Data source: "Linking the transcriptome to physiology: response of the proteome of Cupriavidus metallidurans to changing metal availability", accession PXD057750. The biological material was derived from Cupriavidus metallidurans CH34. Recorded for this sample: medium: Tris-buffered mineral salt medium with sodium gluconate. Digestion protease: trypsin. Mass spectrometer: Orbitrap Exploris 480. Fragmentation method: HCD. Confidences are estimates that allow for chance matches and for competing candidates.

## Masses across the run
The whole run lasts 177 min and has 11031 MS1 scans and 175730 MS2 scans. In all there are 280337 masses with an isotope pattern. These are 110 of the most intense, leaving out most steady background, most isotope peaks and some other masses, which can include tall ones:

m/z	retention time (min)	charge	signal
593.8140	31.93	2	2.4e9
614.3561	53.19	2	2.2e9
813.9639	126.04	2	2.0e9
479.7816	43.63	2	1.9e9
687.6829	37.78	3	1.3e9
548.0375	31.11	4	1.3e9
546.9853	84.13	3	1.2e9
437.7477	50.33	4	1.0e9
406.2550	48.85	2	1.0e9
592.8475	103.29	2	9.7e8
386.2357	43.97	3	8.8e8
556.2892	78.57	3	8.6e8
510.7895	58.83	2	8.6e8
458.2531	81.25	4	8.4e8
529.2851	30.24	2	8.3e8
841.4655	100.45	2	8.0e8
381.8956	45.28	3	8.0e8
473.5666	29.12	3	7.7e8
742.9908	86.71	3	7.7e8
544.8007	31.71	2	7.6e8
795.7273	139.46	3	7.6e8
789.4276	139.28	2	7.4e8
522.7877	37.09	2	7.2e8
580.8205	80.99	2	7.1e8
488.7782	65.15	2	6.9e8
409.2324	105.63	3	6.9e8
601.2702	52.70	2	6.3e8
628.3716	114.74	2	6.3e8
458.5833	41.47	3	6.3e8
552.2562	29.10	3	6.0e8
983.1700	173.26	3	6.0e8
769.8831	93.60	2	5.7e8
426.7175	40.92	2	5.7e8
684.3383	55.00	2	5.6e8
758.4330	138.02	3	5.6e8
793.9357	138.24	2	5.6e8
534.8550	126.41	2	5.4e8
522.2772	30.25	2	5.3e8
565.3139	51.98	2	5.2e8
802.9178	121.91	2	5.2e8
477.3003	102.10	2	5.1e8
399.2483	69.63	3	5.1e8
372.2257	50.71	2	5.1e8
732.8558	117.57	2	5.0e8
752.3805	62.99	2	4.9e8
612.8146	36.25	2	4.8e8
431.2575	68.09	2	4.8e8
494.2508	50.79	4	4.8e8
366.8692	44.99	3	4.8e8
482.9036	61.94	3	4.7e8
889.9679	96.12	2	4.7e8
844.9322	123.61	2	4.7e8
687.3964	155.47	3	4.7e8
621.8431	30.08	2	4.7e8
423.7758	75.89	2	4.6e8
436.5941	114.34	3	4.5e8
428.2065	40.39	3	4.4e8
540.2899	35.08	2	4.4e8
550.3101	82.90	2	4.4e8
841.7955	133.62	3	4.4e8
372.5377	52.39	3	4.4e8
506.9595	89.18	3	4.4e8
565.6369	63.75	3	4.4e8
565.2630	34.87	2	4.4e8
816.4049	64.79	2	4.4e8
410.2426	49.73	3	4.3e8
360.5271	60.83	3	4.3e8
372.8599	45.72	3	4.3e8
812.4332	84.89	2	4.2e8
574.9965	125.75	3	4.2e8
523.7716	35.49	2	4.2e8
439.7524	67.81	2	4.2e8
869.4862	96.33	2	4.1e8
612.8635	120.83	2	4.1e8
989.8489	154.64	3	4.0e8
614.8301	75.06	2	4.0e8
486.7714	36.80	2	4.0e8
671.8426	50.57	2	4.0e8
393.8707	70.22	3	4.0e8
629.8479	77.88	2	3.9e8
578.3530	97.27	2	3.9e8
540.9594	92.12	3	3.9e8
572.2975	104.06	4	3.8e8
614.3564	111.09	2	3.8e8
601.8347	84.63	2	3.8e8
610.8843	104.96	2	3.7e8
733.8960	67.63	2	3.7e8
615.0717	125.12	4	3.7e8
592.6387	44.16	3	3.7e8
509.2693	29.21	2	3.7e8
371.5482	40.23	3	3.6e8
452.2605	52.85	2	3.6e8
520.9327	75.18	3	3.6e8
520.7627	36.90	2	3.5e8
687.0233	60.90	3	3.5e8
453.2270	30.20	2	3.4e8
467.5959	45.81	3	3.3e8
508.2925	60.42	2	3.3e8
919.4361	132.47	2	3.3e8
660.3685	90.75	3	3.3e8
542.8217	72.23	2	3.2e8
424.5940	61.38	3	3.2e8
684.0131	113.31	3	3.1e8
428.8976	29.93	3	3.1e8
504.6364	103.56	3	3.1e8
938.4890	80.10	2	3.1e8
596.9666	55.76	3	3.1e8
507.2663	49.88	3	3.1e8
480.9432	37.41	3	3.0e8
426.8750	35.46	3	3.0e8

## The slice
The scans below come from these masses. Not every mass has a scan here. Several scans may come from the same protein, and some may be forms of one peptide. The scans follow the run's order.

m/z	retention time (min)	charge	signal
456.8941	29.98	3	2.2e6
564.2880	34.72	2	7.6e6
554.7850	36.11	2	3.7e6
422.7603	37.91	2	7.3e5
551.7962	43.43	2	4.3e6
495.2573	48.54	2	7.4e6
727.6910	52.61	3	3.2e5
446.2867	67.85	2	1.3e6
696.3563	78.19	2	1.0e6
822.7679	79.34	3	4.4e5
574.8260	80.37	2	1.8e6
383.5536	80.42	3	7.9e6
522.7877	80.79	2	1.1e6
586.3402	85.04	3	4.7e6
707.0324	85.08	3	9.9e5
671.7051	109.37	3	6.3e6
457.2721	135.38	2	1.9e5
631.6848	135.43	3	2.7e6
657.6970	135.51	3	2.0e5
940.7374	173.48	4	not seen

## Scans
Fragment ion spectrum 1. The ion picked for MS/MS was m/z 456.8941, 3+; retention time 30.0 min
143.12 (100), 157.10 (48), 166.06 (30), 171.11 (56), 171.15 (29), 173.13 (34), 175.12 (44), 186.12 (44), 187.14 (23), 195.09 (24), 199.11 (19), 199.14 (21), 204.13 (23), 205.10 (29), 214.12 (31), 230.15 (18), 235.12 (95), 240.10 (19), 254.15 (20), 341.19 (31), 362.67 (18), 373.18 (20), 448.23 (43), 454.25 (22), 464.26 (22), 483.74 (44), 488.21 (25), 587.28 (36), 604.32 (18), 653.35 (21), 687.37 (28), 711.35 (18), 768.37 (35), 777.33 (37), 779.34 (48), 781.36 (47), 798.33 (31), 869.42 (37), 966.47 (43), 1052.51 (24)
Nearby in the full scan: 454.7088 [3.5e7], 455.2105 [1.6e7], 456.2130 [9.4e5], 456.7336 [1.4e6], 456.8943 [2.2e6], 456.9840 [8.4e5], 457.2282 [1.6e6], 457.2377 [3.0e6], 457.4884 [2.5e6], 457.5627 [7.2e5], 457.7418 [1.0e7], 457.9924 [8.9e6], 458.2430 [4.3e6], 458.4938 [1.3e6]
Sequence: AVTMPTDAQAAHR
Estimated probability: 99%
Fragment ions:
a2 143.12
b2 171.11
y9^2 483.74
y1 175.12
y9 966.47
y8 869.42
y7 768.37
y4 454.25
y6 653.35
b3-H2O 254.15

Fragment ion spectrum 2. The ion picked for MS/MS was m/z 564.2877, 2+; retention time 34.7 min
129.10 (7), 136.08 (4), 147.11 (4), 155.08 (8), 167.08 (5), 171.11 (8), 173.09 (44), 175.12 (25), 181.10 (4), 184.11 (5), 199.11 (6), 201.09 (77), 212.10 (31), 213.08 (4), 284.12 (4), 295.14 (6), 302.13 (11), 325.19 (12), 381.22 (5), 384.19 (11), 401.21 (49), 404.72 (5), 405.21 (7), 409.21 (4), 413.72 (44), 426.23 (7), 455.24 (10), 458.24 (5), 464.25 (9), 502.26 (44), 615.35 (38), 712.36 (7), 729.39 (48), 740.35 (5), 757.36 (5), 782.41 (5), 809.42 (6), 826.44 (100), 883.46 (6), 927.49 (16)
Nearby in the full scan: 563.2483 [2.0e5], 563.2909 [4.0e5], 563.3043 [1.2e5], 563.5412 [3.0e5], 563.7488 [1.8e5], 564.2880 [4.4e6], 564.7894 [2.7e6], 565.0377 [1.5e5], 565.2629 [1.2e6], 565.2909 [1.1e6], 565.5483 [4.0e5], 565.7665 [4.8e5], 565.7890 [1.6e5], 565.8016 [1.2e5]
Sequence: AETPNLTPER
Estimated probability: 99%
Fragment ions:
y7 826.44
b2 201.09
y3 401.21
y6 729.39
y4 502.26
a2 173.09
y7^2 413.72
y5 615.35
internal PN 212.10
y1 175.12
y8 927.49
internal PNL 325.19
y3-NH3 384.19
b3 302.13
y8-H2O^2 455.24
y8^2 464.25
internal TP-CO 171.11
y7-NH3^2 405.21
internal TPNL 426.23
y6-NH3 712.36
internal TP 199.11
y7-NH3 809.42
internal PN-CO 184.11
y7-H2O^2 404.72
internal TP-H2O 181.10
b3-H2O 284.12

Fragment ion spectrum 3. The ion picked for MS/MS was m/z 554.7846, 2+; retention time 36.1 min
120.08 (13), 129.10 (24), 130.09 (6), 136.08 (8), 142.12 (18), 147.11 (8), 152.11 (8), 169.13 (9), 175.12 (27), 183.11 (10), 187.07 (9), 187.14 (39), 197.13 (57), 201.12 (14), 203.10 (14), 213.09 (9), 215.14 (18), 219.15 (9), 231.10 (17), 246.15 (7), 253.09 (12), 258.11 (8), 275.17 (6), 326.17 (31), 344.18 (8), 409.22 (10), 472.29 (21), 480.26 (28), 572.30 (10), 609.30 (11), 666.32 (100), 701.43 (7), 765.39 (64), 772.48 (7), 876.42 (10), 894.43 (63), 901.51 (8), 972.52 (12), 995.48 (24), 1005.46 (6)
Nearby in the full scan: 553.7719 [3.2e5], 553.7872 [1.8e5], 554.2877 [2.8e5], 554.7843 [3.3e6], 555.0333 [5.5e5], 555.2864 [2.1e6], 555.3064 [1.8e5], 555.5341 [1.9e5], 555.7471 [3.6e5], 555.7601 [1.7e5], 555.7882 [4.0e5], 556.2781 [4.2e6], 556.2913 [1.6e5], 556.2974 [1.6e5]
Sequence: LTEVGEAYAR
Estimated probability: 99%
Fragment ions:
y6 666.32
y7 765.39
y8 894.43
b2-H2O 197.13
a2 187.14
b3-H2O 326.17
y4 480.26
y1 175.12
y9 995.48
b2 215.14
internal TE 231.10
internal TE-CO 203.10
y5 609.30
y3 409.22
y8-H2O 876.42
internal TE-H2O 213.09
internal GE 187.07
Y immonium 136.08
internal GEA 258.11
b3 344.18
y2 246.15

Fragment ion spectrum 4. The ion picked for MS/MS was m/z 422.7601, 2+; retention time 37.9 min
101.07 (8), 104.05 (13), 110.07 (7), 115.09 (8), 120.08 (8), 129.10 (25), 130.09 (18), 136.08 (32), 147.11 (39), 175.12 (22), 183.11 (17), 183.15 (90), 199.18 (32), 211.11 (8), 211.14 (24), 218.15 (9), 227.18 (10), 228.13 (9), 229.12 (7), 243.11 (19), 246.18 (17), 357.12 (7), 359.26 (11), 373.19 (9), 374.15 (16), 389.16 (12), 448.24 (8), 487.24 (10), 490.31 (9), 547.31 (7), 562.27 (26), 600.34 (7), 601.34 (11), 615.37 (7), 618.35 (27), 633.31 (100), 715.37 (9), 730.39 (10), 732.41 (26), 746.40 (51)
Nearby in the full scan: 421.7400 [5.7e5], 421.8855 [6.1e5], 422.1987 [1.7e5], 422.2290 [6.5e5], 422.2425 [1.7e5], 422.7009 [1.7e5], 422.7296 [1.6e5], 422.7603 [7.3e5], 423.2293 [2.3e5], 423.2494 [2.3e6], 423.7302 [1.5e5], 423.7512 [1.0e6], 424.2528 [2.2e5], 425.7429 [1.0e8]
Sequence: LLAVTEAK
Estimated probability: 99%
Fragment ions:
y1 147.11
a2 199.18
y6 618.35
y1-H2O 129.10
y1-NH3 130.09
b2 227.18
y2 218.15
y4 448.24
y5 547.31
Probably co-isolated: LNQMLVK (2+, m/z 423.25): b2 228.13, y2 246.18, y3 359.26, b4 487.24, y4 490.31, y6 732.41

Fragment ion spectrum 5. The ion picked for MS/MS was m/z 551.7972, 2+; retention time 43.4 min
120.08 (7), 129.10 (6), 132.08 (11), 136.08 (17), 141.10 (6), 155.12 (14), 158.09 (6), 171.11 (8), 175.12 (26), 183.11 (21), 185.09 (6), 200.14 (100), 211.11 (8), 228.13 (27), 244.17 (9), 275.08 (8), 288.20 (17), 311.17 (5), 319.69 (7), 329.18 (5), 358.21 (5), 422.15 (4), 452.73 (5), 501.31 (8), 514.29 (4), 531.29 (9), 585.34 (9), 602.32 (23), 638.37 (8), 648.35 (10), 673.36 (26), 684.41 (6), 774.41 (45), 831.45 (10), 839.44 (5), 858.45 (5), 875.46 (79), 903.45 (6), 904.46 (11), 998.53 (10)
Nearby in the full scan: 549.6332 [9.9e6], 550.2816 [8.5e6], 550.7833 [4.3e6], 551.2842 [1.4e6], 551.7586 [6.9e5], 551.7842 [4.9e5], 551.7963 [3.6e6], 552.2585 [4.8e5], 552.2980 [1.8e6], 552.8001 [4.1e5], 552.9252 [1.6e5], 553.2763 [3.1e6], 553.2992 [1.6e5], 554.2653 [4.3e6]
Sequence: NLTTAANELR
Estimated probability: 99%
Fragment ions:
a2 200.14
y8 875.46
y7 774.41
b2 228.13
y6 673.36
y1 175.12
y5 602.32
y2 288.20
y4 531.29
b2-NH3 211.11
y1-NH3 158.09
b3-H2O 311.17
b3 329.18

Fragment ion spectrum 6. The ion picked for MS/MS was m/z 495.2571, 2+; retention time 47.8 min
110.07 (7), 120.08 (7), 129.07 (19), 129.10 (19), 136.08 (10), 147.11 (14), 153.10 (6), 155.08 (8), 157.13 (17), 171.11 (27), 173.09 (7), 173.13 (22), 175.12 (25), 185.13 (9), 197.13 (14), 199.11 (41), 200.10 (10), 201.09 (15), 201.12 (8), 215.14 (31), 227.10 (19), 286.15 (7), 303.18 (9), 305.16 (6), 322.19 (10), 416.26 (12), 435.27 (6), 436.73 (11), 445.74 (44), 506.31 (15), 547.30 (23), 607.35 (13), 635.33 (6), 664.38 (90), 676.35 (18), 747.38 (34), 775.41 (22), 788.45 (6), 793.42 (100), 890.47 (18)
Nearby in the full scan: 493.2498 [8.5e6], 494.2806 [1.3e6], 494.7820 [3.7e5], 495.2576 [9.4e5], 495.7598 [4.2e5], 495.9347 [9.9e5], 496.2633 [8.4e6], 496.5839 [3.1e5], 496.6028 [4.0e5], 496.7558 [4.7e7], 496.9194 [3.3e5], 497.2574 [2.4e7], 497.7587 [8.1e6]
Sequence: ELAEMIQR
Estimated probability: 99%
Fragment ions:
y6 747.38
a2 215.14
y1 175.12
y4 547.30
y5 676.35
y3 416.26
y2 303.18
y2-NH3 286.15

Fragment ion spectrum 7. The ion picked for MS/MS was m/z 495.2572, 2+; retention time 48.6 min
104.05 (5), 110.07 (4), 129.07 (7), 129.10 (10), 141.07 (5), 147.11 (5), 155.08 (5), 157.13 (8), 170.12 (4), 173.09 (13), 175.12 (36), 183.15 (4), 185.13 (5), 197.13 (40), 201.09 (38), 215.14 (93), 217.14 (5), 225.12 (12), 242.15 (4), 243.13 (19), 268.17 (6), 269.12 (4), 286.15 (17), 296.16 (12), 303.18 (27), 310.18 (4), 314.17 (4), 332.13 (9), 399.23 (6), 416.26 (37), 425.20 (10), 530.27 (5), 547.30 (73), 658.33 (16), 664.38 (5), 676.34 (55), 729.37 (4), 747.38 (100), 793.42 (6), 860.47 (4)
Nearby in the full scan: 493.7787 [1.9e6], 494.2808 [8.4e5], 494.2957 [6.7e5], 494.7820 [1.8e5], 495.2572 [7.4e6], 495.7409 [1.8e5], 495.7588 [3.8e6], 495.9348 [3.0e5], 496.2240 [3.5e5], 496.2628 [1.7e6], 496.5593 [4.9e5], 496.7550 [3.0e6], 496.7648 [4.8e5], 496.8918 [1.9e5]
The same precursor as scan 6. Recurring here: that scan's y1, y2, y3, y4, y5 and y6.
Sequence: ELAEMIQR
Estimated probability: 99%
Fragment ions:
y6 747.38
a2 215.14
y4 547.30
y5 676.34
internal AE 201.09
y3 416.26
y1 175.12
y2 303.18
b2 243.13
y2-NH3 286.15
y5-H2O 658.33
internal AE-CO 173.09
b3-H2O 296.16
b2-H2O 225.12
b4-H2O 425.20
internal AEM 332.13
internal LA-CO 157.13
y3-NH3 399.23
internal LA 185.13
M immonium 104.05
y4-NH3 530.27
y6-H2O 729.37
internal IQ 242.15
y7 860.47
b3 314.17

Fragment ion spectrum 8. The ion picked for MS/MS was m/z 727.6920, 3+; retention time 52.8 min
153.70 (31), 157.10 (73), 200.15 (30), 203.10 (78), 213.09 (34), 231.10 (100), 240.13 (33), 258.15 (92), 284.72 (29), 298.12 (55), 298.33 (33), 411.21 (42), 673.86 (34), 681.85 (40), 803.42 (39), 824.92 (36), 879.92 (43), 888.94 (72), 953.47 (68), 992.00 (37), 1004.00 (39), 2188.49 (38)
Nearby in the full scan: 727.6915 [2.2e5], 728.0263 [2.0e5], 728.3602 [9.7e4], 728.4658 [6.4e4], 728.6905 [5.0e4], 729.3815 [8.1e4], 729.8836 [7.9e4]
Sequence: no reliable match

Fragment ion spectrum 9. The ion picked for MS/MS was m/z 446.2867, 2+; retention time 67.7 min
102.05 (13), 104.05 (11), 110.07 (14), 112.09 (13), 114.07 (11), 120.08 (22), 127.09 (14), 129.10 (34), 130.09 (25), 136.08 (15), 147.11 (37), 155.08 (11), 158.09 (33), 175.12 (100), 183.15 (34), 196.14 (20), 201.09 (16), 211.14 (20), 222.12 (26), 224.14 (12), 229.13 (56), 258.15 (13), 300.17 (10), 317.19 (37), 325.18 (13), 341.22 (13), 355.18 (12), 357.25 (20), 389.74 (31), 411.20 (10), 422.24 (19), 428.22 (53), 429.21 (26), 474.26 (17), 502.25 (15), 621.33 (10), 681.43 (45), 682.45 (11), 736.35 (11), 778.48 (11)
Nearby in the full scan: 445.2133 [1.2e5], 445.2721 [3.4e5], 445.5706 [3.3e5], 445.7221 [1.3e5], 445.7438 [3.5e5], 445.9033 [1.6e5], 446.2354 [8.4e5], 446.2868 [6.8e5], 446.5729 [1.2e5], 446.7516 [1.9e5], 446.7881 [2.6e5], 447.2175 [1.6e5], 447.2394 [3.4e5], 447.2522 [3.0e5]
Sequence: IPPLNPLK
Estimated probability: 55%
Fragment ions:
y6 681.43
y1 147.11
a2 183.15
y1-H2O 129.10
y7^2 389.74
y1-NH3 130.09
y3 357.25
b2 211.14
internal PPLN 422.24
y6^2 341.22
internal PLN 325.18
y7 778.48

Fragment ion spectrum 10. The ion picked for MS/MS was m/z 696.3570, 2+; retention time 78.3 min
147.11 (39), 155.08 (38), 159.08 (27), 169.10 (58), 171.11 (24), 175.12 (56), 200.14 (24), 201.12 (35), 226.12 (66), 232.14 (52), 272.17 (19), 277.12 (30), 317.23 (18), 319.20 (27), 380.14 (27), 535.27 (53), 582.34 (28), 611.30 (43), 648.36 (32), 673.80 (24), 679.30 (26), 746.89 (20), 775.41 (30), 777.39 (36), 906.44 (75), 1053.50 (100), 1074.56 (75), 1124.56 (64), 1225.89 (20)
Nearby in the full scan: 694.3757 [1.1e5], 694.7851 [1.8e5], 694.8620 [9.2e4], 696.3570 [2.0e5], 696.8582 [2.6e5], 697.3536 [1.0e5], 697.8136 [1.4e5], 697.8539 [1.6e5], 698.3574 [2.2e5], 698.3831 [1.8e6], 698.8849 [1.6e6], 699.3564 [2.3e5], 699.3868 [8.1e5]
Sequence: IGPAFEEISEATK
Estimated probability: 99%
Fragment ions:
y9 1053.50
y8 906.44
internal GPA 226.12
y10 1124.56
internal PA 169.10
y5 535.27
y11^2 611.30
y1 147.11
internal GP 155.08
y7 777.39
internal IS 201.12
y6 648.36
internal FE 277.12
y3 319.20
b2 171.11

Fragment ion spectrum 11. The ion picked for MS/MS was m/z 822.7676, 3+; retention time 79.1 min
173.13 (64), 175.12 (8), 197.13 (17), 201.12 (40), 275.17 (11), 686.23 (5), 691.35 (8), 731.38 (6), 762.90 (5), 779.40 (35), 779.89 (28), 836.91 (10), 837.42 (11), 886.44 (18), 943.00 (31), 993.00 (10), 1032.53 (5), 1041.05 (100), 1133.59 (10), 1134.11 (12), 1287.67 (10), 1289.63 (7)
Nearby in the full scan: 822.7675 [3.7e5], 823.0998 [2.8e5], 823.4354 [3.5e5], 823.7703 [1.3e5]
Sequence: SLGQPVIVDNRPGASGNIGSAMVAR
Estimated probability: 90%
Fragment ions:
y21^2 1041.05
a2 173.13
b2 201.12
y16^2 779.40
y19^2 943.00
y18^2 886.44
internal PV 197.13
y17^2 isotope 837.42
y12 1133.59
y14 1287.67
y17^2 836.91
y7 691.35
y1 175.12
y21-NH3^2 1032.53

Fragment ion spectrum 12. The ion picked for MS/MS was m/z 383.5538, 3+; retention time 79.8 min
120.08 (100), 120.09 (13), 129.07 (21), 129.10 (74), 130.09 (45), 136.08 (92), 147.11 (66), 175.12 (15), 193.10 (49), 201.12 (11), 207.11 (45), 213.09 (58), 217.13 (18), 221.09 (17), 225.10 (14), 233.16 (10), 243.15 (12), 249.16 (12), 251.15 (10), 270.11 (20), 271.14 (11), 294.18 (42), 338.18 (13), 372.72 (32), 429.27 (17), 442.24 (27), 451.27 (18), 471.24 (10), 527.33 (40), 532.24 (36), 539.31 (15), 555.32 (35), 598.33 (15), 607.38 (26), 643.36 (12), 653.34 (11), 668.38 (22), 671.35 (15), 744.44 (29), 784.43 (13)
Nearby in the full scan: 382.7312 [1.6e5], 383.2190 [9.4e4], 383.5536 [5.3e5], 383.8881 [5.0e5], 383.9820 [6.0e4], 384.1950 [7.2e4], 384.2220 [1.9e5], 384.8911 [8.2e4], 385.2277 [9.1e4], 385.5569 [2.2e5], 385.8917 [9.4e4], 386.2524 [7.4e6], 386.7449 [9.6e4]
Sequence: AGYLHSLLFK
Estimated probability: 99%
Fragment ions:
F immonium 120.08
Y immonium 136.08
y1-H2O 129.10
y1 147.11
internal GY-CO 193.10
y1-NH3 130.09
y2 294.18
y6^2 372.72
y6 744.44
y5 607.38
b2 129.07
internal LHSL 451.27
y7^2 429.27
internal GY 221.09
y9^2 539.31
internal HS 225.10
internal LHS 338.18
internal SL 201.12
internal LH 251.15

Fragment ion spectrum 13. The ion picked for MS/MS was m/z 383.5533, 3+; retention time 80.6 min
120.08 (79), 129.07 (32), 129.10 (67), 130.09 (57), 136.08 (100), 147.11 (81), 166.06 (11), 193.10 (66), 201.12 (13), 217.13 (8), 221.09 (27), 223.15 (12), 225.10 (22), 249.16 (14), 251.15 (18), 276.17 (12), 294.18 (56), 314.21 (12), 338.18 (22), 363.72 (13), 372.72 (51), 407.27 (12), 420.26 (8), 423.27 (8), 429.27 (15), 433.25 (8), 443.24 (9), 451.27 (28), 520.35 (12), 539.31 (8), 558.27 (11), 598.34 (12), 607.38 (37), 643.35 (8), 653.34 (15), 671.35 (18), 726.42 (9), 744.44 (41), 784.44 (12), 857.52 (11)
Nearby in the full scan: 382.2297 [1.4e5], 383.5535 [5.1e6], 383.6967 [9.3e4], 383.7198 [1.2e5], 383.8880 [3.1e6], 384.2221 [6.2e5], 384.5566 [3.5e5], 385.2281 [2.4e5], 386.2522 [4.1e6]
Same precursor as scan 12. Shared peaks include scan 12's b2, y1, y2, y5, y6, y6^2, y7^2 and y9^2.
Sequence: AGYLHSLLFK
Estimated probability: 99%
Fragment ions:
Y immonium 136.08
y1 147.11
F immonium 120.08
y1-H2O 129.10
internal GY-CO 193.10
y1-NH3 130.09
y2 294.18
y6^2 372.72
y6 744.44
y5 607.38
b2 129.07
internal LHSL 451.27
internal GY 221.09
internal HS 225.10
internal LHS 338.18
internal LH 251.15
y7^2 429.27
internal SL 201.12
y6-H2O^2 363.72
y3 407.27
internal SLL 314.21
internal LH-CO 223.15
y2-H2O 276.17
y4 520.35
y7 857.52
y6-H2O 726.42
y9^2 539.31
y7-H2O^2 420.26

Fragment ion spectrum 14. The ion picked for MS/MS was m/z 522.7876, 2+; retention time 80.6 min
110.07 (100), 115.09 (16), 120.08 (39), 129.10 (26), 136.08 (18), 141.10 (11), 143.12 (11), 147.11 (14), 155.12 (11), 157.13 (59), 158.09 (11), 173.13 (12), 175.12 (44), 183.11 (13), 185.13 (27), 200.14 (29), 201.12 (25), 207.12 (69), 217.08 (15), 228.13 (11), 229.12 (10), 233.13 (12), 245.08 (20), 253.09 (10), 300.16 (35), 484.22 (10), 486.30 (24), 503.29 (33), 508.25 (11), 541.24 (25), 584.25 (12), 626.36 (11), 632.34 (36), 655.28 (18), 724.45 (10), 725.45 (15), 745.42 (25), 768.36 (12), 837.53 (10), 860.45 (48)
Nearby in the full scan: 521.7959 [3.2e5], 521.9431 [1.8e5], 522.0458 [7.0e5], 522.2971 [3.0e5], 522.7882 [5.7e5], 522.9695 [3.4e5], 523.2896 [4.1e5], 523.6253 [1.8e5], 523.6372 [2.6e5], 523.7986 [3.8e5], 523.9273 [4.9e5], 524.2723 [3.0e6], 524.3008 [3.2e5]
Sequence: ALDLESLAGR
Estimated probability: 99%
Fragment ions:
a2 157.13
y8 860.45
y1 175.12
y6 632.34
b3 300.16
y5 503.29
b2 185.13
y7 745.42
y1-NH3 158.09

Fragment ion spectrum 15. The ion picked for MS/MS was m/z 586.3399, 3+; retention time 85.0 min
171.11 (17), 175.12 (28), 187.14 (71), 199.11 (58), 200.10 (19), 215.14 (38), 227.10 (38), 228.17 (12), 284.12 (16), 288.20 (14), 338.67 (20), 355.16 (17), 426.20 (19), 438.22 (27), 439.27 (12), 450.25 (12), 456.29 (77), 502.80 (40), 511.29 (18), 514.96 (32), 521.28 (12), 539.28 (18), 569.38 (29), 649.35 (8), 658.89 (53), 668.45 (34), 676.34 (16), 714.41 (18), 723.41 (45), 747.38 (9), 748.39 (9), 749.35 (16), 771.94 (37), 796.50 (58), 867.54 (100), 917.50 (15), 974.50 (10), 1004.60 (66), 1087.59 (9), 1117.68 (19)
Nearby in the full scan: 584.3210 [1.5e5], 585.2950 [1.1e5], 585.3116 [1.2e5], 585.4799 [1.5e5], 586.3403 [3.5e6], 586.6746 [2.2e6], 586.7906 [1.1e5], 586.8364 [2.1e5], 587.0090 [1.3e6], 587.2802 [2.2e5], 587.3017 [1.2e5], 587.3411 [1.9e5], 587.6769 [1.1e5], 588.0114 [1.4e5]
Sequence: ITPEGAALHAQVIPLAR
Estimated probability: 99%
Fragment ions:
y8 867.54
y4 456.29
a2 187.14
y9 1004.60
internal TP 199.11
y7 796.50
y13^2 658.89
y14^2 723.41
y9^2 502.80
b2 215.14
internal PE 227.10
y15^2 771.94
y6 668.45
y15^3 514.96
y5 569.38
y1 175.12
internal AQ 200.10
internal PEGAA 426.20
y10 1117.68
y14-H2O^2 714.41
internal PEGAAL 539.28
internal PEGA 355.16
internal TP-CO 171.11
internal PEG 284.12
internal LHAQ 450.25
y4-NH3 439.27

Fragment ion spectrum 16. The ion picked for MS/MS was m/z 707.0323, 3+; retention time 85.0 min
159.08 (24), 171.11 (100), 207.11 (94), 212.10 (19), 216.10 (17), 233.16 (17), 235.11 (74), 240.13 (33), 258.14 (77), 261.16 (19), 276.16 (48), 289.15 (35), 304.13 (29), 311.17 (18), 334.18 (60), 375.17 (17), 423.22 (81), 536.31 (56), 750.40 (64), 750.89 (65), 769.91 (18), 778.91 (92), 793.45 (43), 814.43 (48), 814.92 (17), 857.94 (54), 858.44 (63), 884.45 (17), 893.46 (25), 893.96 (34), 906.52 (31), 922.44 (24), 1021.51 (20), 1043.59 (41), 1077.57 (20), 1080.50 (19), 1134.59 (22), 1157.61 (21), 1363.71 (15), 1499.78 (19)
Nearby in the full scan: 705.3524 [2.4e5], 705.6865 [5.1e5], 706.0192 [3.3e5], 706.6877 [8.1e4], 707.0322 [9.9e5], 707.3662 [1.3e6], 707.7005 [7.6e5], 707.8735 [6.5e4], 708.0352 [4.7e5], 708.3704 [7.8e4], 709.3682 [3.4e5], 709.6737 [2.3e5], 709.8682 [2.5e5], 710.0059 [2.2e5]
Sequence: VAYASAGPGSTNHLSAVLFEK
Estimated probability: 99%
Fragment ions:
b2 171.11
internal AY-CO 207.11
y15^2 778.91
y3 423.22
y2-H2O 258.14
internal AY 235.11
y14^2 isotope 750.89
y14^2 750.40
y17^2 isotope 858.44
b3 334.18
y4 536.31
y17^2 857.94
y2 276.16
y7 793.45
y9 1043.59
y18^2 isotope 893.96
y8 906.52
y18^2 893.46
internal AS 159.08
internal GPG 212.10
internal LF 261.16
y14 1499.78
y15-H2O^2 769.91
y18-H2O^2 884.45
internal TN 216.10
internal LF-CO 233.16

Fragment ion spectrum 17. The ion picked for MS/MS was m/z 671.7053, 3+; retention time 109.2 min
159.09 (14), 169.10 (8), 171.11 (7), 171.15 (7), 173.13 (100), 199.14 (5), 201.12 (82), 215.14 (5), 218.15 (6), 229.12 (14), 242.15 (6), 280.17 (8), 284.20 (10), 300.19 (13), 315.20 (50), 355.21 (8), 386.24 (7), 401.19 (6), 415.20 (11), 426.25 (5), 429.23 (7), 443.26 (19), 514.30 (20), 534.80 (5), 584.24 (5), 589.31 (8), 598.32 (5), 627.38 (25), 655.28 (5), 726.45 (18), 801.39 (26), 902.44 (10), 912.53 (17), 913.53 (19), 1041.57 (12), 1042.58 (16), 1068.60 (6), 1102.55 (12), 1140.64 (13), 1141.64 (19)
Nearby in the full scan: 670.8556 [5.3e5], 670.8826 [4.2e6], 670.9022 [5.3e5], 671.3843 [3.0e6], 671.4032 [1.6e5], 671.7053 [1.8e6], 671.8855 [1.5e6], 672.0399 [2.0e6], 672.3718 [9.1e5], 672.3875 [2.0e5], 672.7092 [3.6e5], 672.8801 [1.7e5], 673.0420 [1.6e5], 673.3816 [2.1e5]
Sequence: LGLVTLQSVSLTPDYAHAK
Estimated probability: 99%
Fragment ions:
y2-NH3 201.12
y7 801.39
y10 1102.55
b3 284.20
y8 902.44
y5 589.31
y3 355.21
b2 171.11
y7^2 401.19
y2 218.15
y4 426.25
Probably co-isolated: TVVEWVLAGAPAK (2+, m/z 670.88): b3 300.19, y3 315.20, y4 386.24, b4 429.23, y5 443.26, y6 514.30, y7 627.38, y8 726.45, y9 912.53, y10 1041.57, y11 1140.64

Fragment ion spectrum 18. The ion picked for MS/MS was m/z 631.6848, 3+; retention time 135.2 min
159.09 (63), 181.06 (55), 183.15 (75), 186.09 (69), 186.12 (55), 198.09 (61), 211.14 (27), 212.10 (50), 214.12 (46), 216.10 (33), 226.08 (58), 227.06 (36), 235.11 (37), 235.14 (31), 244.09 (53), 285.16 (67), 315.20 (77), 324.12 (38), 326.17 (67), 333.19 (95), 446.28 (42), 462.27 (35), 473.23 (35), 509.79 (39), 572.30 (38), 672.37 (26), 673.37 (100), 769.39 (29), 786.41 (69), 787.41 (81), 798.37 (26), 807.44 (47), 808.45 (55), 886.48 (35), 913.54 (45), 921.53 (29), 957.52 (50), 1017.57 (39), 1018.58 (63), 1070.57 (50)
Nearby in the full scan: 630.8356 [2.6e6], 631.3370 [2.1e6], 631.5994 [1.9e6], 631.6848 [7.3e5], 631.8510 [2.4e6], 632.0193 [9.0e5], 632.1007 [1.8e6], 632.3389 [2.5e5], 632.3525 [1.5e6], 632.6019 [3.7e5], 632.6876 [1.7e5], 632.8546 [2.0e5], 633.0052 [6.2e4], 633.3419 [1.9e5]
Sequence: VYFTVLGAEPETAAAILK
Estimated probability: 60%
Fragment ions:
y16-NH3^2 807.44
y9 913.54
a2 235.14

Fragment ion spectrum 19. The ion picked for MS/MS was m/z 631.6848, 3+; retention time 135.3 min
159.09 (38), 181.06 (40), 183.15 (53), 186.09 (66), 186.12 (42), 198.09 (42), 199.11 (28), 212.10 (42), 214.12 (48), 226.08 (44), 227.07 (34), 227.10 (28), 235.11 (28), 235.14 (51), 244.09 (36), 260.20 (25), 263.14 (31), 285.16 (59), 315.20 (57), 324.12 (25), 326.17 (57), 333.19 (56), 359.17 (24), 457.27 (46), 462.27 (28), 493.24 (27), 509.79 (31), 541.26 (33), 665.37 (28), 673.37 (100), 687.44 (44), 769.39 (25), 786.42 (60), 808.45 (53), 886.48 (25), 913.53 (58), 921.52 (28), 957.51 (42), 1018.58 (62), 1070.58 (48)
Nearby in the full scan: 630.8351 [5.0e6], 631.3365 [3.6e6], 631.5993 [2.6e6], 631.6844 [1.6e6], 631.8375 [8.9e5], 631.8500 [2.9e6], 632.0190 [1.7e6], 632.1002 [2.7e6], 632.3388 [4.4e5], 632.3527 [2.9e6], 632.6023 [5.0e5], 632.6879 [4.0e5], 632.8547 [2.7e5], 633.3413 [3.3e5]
Sequence: VYFTVLGAEPETAAAILK
Estimated probability: 60%
Fragment ions:
y9 913.53
a2 235.14
y9^2 457.27
y7 687.44
b2 263.14
b4-H2O 493.24
y2 260.20

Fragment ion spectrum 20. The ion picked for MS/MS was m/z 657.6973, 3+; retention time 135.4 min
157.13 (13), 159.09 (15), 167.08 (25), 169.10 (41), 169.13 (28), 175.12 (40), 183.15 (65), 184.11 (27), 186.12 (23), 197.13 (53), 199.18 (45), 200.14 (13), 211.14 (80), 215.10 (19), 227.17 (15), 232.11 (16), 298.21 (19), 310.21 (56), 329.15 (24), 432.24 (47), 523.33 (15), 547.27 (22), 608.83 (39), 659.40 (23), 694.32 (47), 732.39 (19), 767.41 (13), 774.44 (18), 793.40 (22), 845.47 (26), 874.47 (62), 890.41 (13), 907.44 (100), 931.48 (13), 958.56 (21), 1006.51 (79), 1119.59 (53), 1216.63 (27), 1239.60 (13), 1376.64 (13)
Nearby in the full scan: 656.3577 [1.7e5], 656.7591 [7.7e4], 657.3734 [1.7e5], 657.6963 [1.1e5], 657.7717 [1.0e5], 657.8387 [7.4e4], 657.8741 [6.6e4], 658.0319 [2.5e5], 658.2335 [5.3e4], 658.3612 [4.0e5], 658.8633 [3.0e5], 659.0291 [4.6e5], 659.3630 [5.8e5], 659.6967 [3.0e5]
Sequence: ILALLAHGETMSFAELVR
Estimated probability: 55%
Fragment ions:
a2 199.18
y1 175.12
b3 298.21
b2 227.17
y11 1239.60

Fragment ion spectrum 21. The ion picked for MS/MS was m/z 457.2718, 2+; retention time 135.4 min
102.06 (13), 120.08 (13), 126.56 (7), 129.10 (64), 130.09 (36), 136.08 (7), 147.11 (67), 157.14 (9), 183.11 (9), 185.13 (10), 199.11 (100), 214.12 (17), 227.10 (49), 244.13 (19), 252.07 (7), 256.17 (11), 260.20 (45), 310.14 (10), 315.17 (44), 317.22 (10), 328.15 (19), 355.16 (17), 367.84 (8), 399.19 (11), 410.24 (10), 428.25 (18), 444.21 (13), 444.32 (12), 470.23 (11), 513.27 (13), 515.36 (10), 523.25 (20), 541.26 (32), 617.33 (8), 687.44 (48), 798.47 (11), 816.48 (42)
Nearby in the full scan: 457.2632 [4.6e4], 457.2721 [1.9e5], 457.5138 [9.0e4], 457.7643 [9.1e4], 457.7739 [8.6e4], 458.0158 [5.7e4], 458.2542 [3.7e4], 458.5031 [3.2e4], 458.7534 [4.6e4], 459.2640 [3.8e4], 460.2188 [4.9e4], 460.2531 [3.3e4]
Sequence: PETAAAILK
Estimated probability: 99%
Fragment ions:
a2 199.11
y1 147.11
y1-H2O 129.10
b2 227.10
y7 687.44
y2 260.20
internal TAAA 315.17
y8 816.48
y1-NH3 130.09
b6 541.26
b6-H2O 523.25
internal TAA 244.13
b3 328.15
internal AAA 214.12
E immonium 102.06
a6 513.27
y4 444.32
b5 470.23
internal AAI 256.17
y8-H2O 798.47
b4 399.19
b3-H2O 310.14
y5 515.36
internal AI 185.13
internal AI-CO 157.14

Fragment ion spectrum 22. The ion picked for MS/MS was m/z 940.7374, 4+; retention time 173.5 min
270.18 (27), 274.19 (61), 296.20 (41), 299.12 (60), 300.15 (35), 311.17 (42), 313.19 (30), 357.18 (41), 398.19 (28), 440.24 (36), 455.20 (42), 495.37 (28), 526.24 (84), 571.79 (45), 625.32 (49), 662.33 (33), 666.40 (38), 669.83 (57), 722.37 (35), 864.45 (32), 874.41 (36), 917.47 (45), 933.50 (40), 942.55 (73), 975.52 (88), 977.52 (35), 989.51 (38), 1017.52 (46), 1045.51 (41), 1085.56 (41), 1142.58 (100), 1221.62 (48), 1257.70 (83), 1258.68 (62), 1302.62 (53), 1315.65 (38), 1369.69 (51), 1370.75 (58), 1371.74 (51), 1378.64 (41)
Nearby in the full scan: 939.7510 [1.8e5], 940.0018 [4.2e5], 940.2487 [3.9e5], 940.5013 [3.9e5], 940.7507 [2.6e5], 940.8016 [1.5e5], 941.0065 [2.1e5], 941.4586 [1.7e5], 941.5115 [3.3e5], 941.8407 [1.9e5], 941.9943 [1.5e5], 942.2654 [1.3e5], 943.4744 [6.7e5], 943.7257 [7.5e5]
Sequence: ALDLESLAGRPITEIFVGLADYIC[Carbamidomethyl]PGAGTVDEGIAR
Estimated probability: 60%
Fragment ions:
y12 1142.58
y13 1302.62
y20^2 1017.52
y9 917.47
y12^2 571.79
y11 1045.51
internal GLAD 357.18
b18-NH3^2 933.50
y17-NH3^2 874.41
b3 300.15

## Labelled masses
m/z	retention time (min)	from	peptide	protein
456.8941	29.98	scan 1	AVTMPTDAQAAHR	Uncharacterized protein (Q1LNC2)
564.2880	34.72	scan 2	AETPNLTPER	Uncharacterized protein (Q1LNC2)
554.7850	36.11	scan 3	LTEVGEAYAR	Transcriptional regulator, LysR family (Q1LC43)
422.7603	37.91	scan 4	LLAVTEAK	bug
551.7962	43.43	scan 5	NLTTAANELR	Transcriptional regulator, LysR family (Q1LC43)
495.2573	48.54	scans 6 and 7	ELAEMIQR	rbfA
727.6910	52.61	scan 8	unknown	-
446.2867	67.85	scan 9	IPPLNPLK (uncertain)	Transcriptional regulator, LysR family (Q1LC43), if the peptide is right
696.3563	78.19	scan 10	IGPAFEEISEATK	Transcriptional regulator, LysR family (Q1LC43)
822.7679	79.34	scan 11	SLGQPVIVDNRPGASGNIGSAMVAR	bug
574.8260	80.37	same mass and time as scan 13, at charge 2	AGYLHSLLFK	rbfA
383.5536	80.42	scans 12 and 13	AGYLHSLLFK	rbfA
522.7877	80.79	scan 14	ALDLESLAGR	Uncharacterized protein (Q1LNC2)
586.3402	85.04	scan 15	ITPEGAALHAQVIPLAR	Transcriptional regulator (Q1LGI5)
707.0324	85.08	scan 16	VAYASAGPGSTNHLSAVLFEK	bug
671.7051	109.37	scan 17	LGLVTLQSVSLTPDYAHAK	rbfA
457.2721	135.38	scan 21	PETAAAILK	rbfA
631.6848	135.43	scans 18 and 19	VYFTVLGAEPETAAAILK (uncertain)	rbfA, if the peptide is right
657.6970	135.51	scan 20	ILALLAHGETMSFAELVR (uncertain)	Transcriptional regulator (Q1LGI5), if the peptide is right
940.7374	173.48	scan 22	ALDLESLAGRPITEIFVGLADYIC[Carbamidomethyl]PGAGTVDEGIAR (uncertain)	Uncharacterized protein (Q1LNC2), if the peptide is right

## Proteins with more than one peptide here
- Scans 1, 2 and 14: 3 peptides of Uncharacterized protein (Rmet_1471, Q1LNC2). These scans cover residues 139-148, 224-236 and 258-267 of its 293 residues. Scan 22 may belong here too.
- Scans 3, 5 and 10: 3 peptides of Transcriptional regulator, LysR family (Rmet_5424, Q1LC43). These scans cover residues 21-30, 61-70 and 72-84 of its 304 residues. Scan 9 may belong here too.
- Scans 4, 11 and 16: 3 peptides of Extra-cytoplasmic solute receptor protein (bug, Q1LG11). These scans cover residues 64-88, 160-180 and 227-234 of its 329 residues.
- Scans 6, 7, 12, 13, 17 and 21: 4 peptides of Ribosome-binding factor A (rbfA, Q1LLR7). These scans cover residues 21-28, 35-53, 63-71 and 74-83 of its 123 residues. Scans 18 and 19 may belong here too.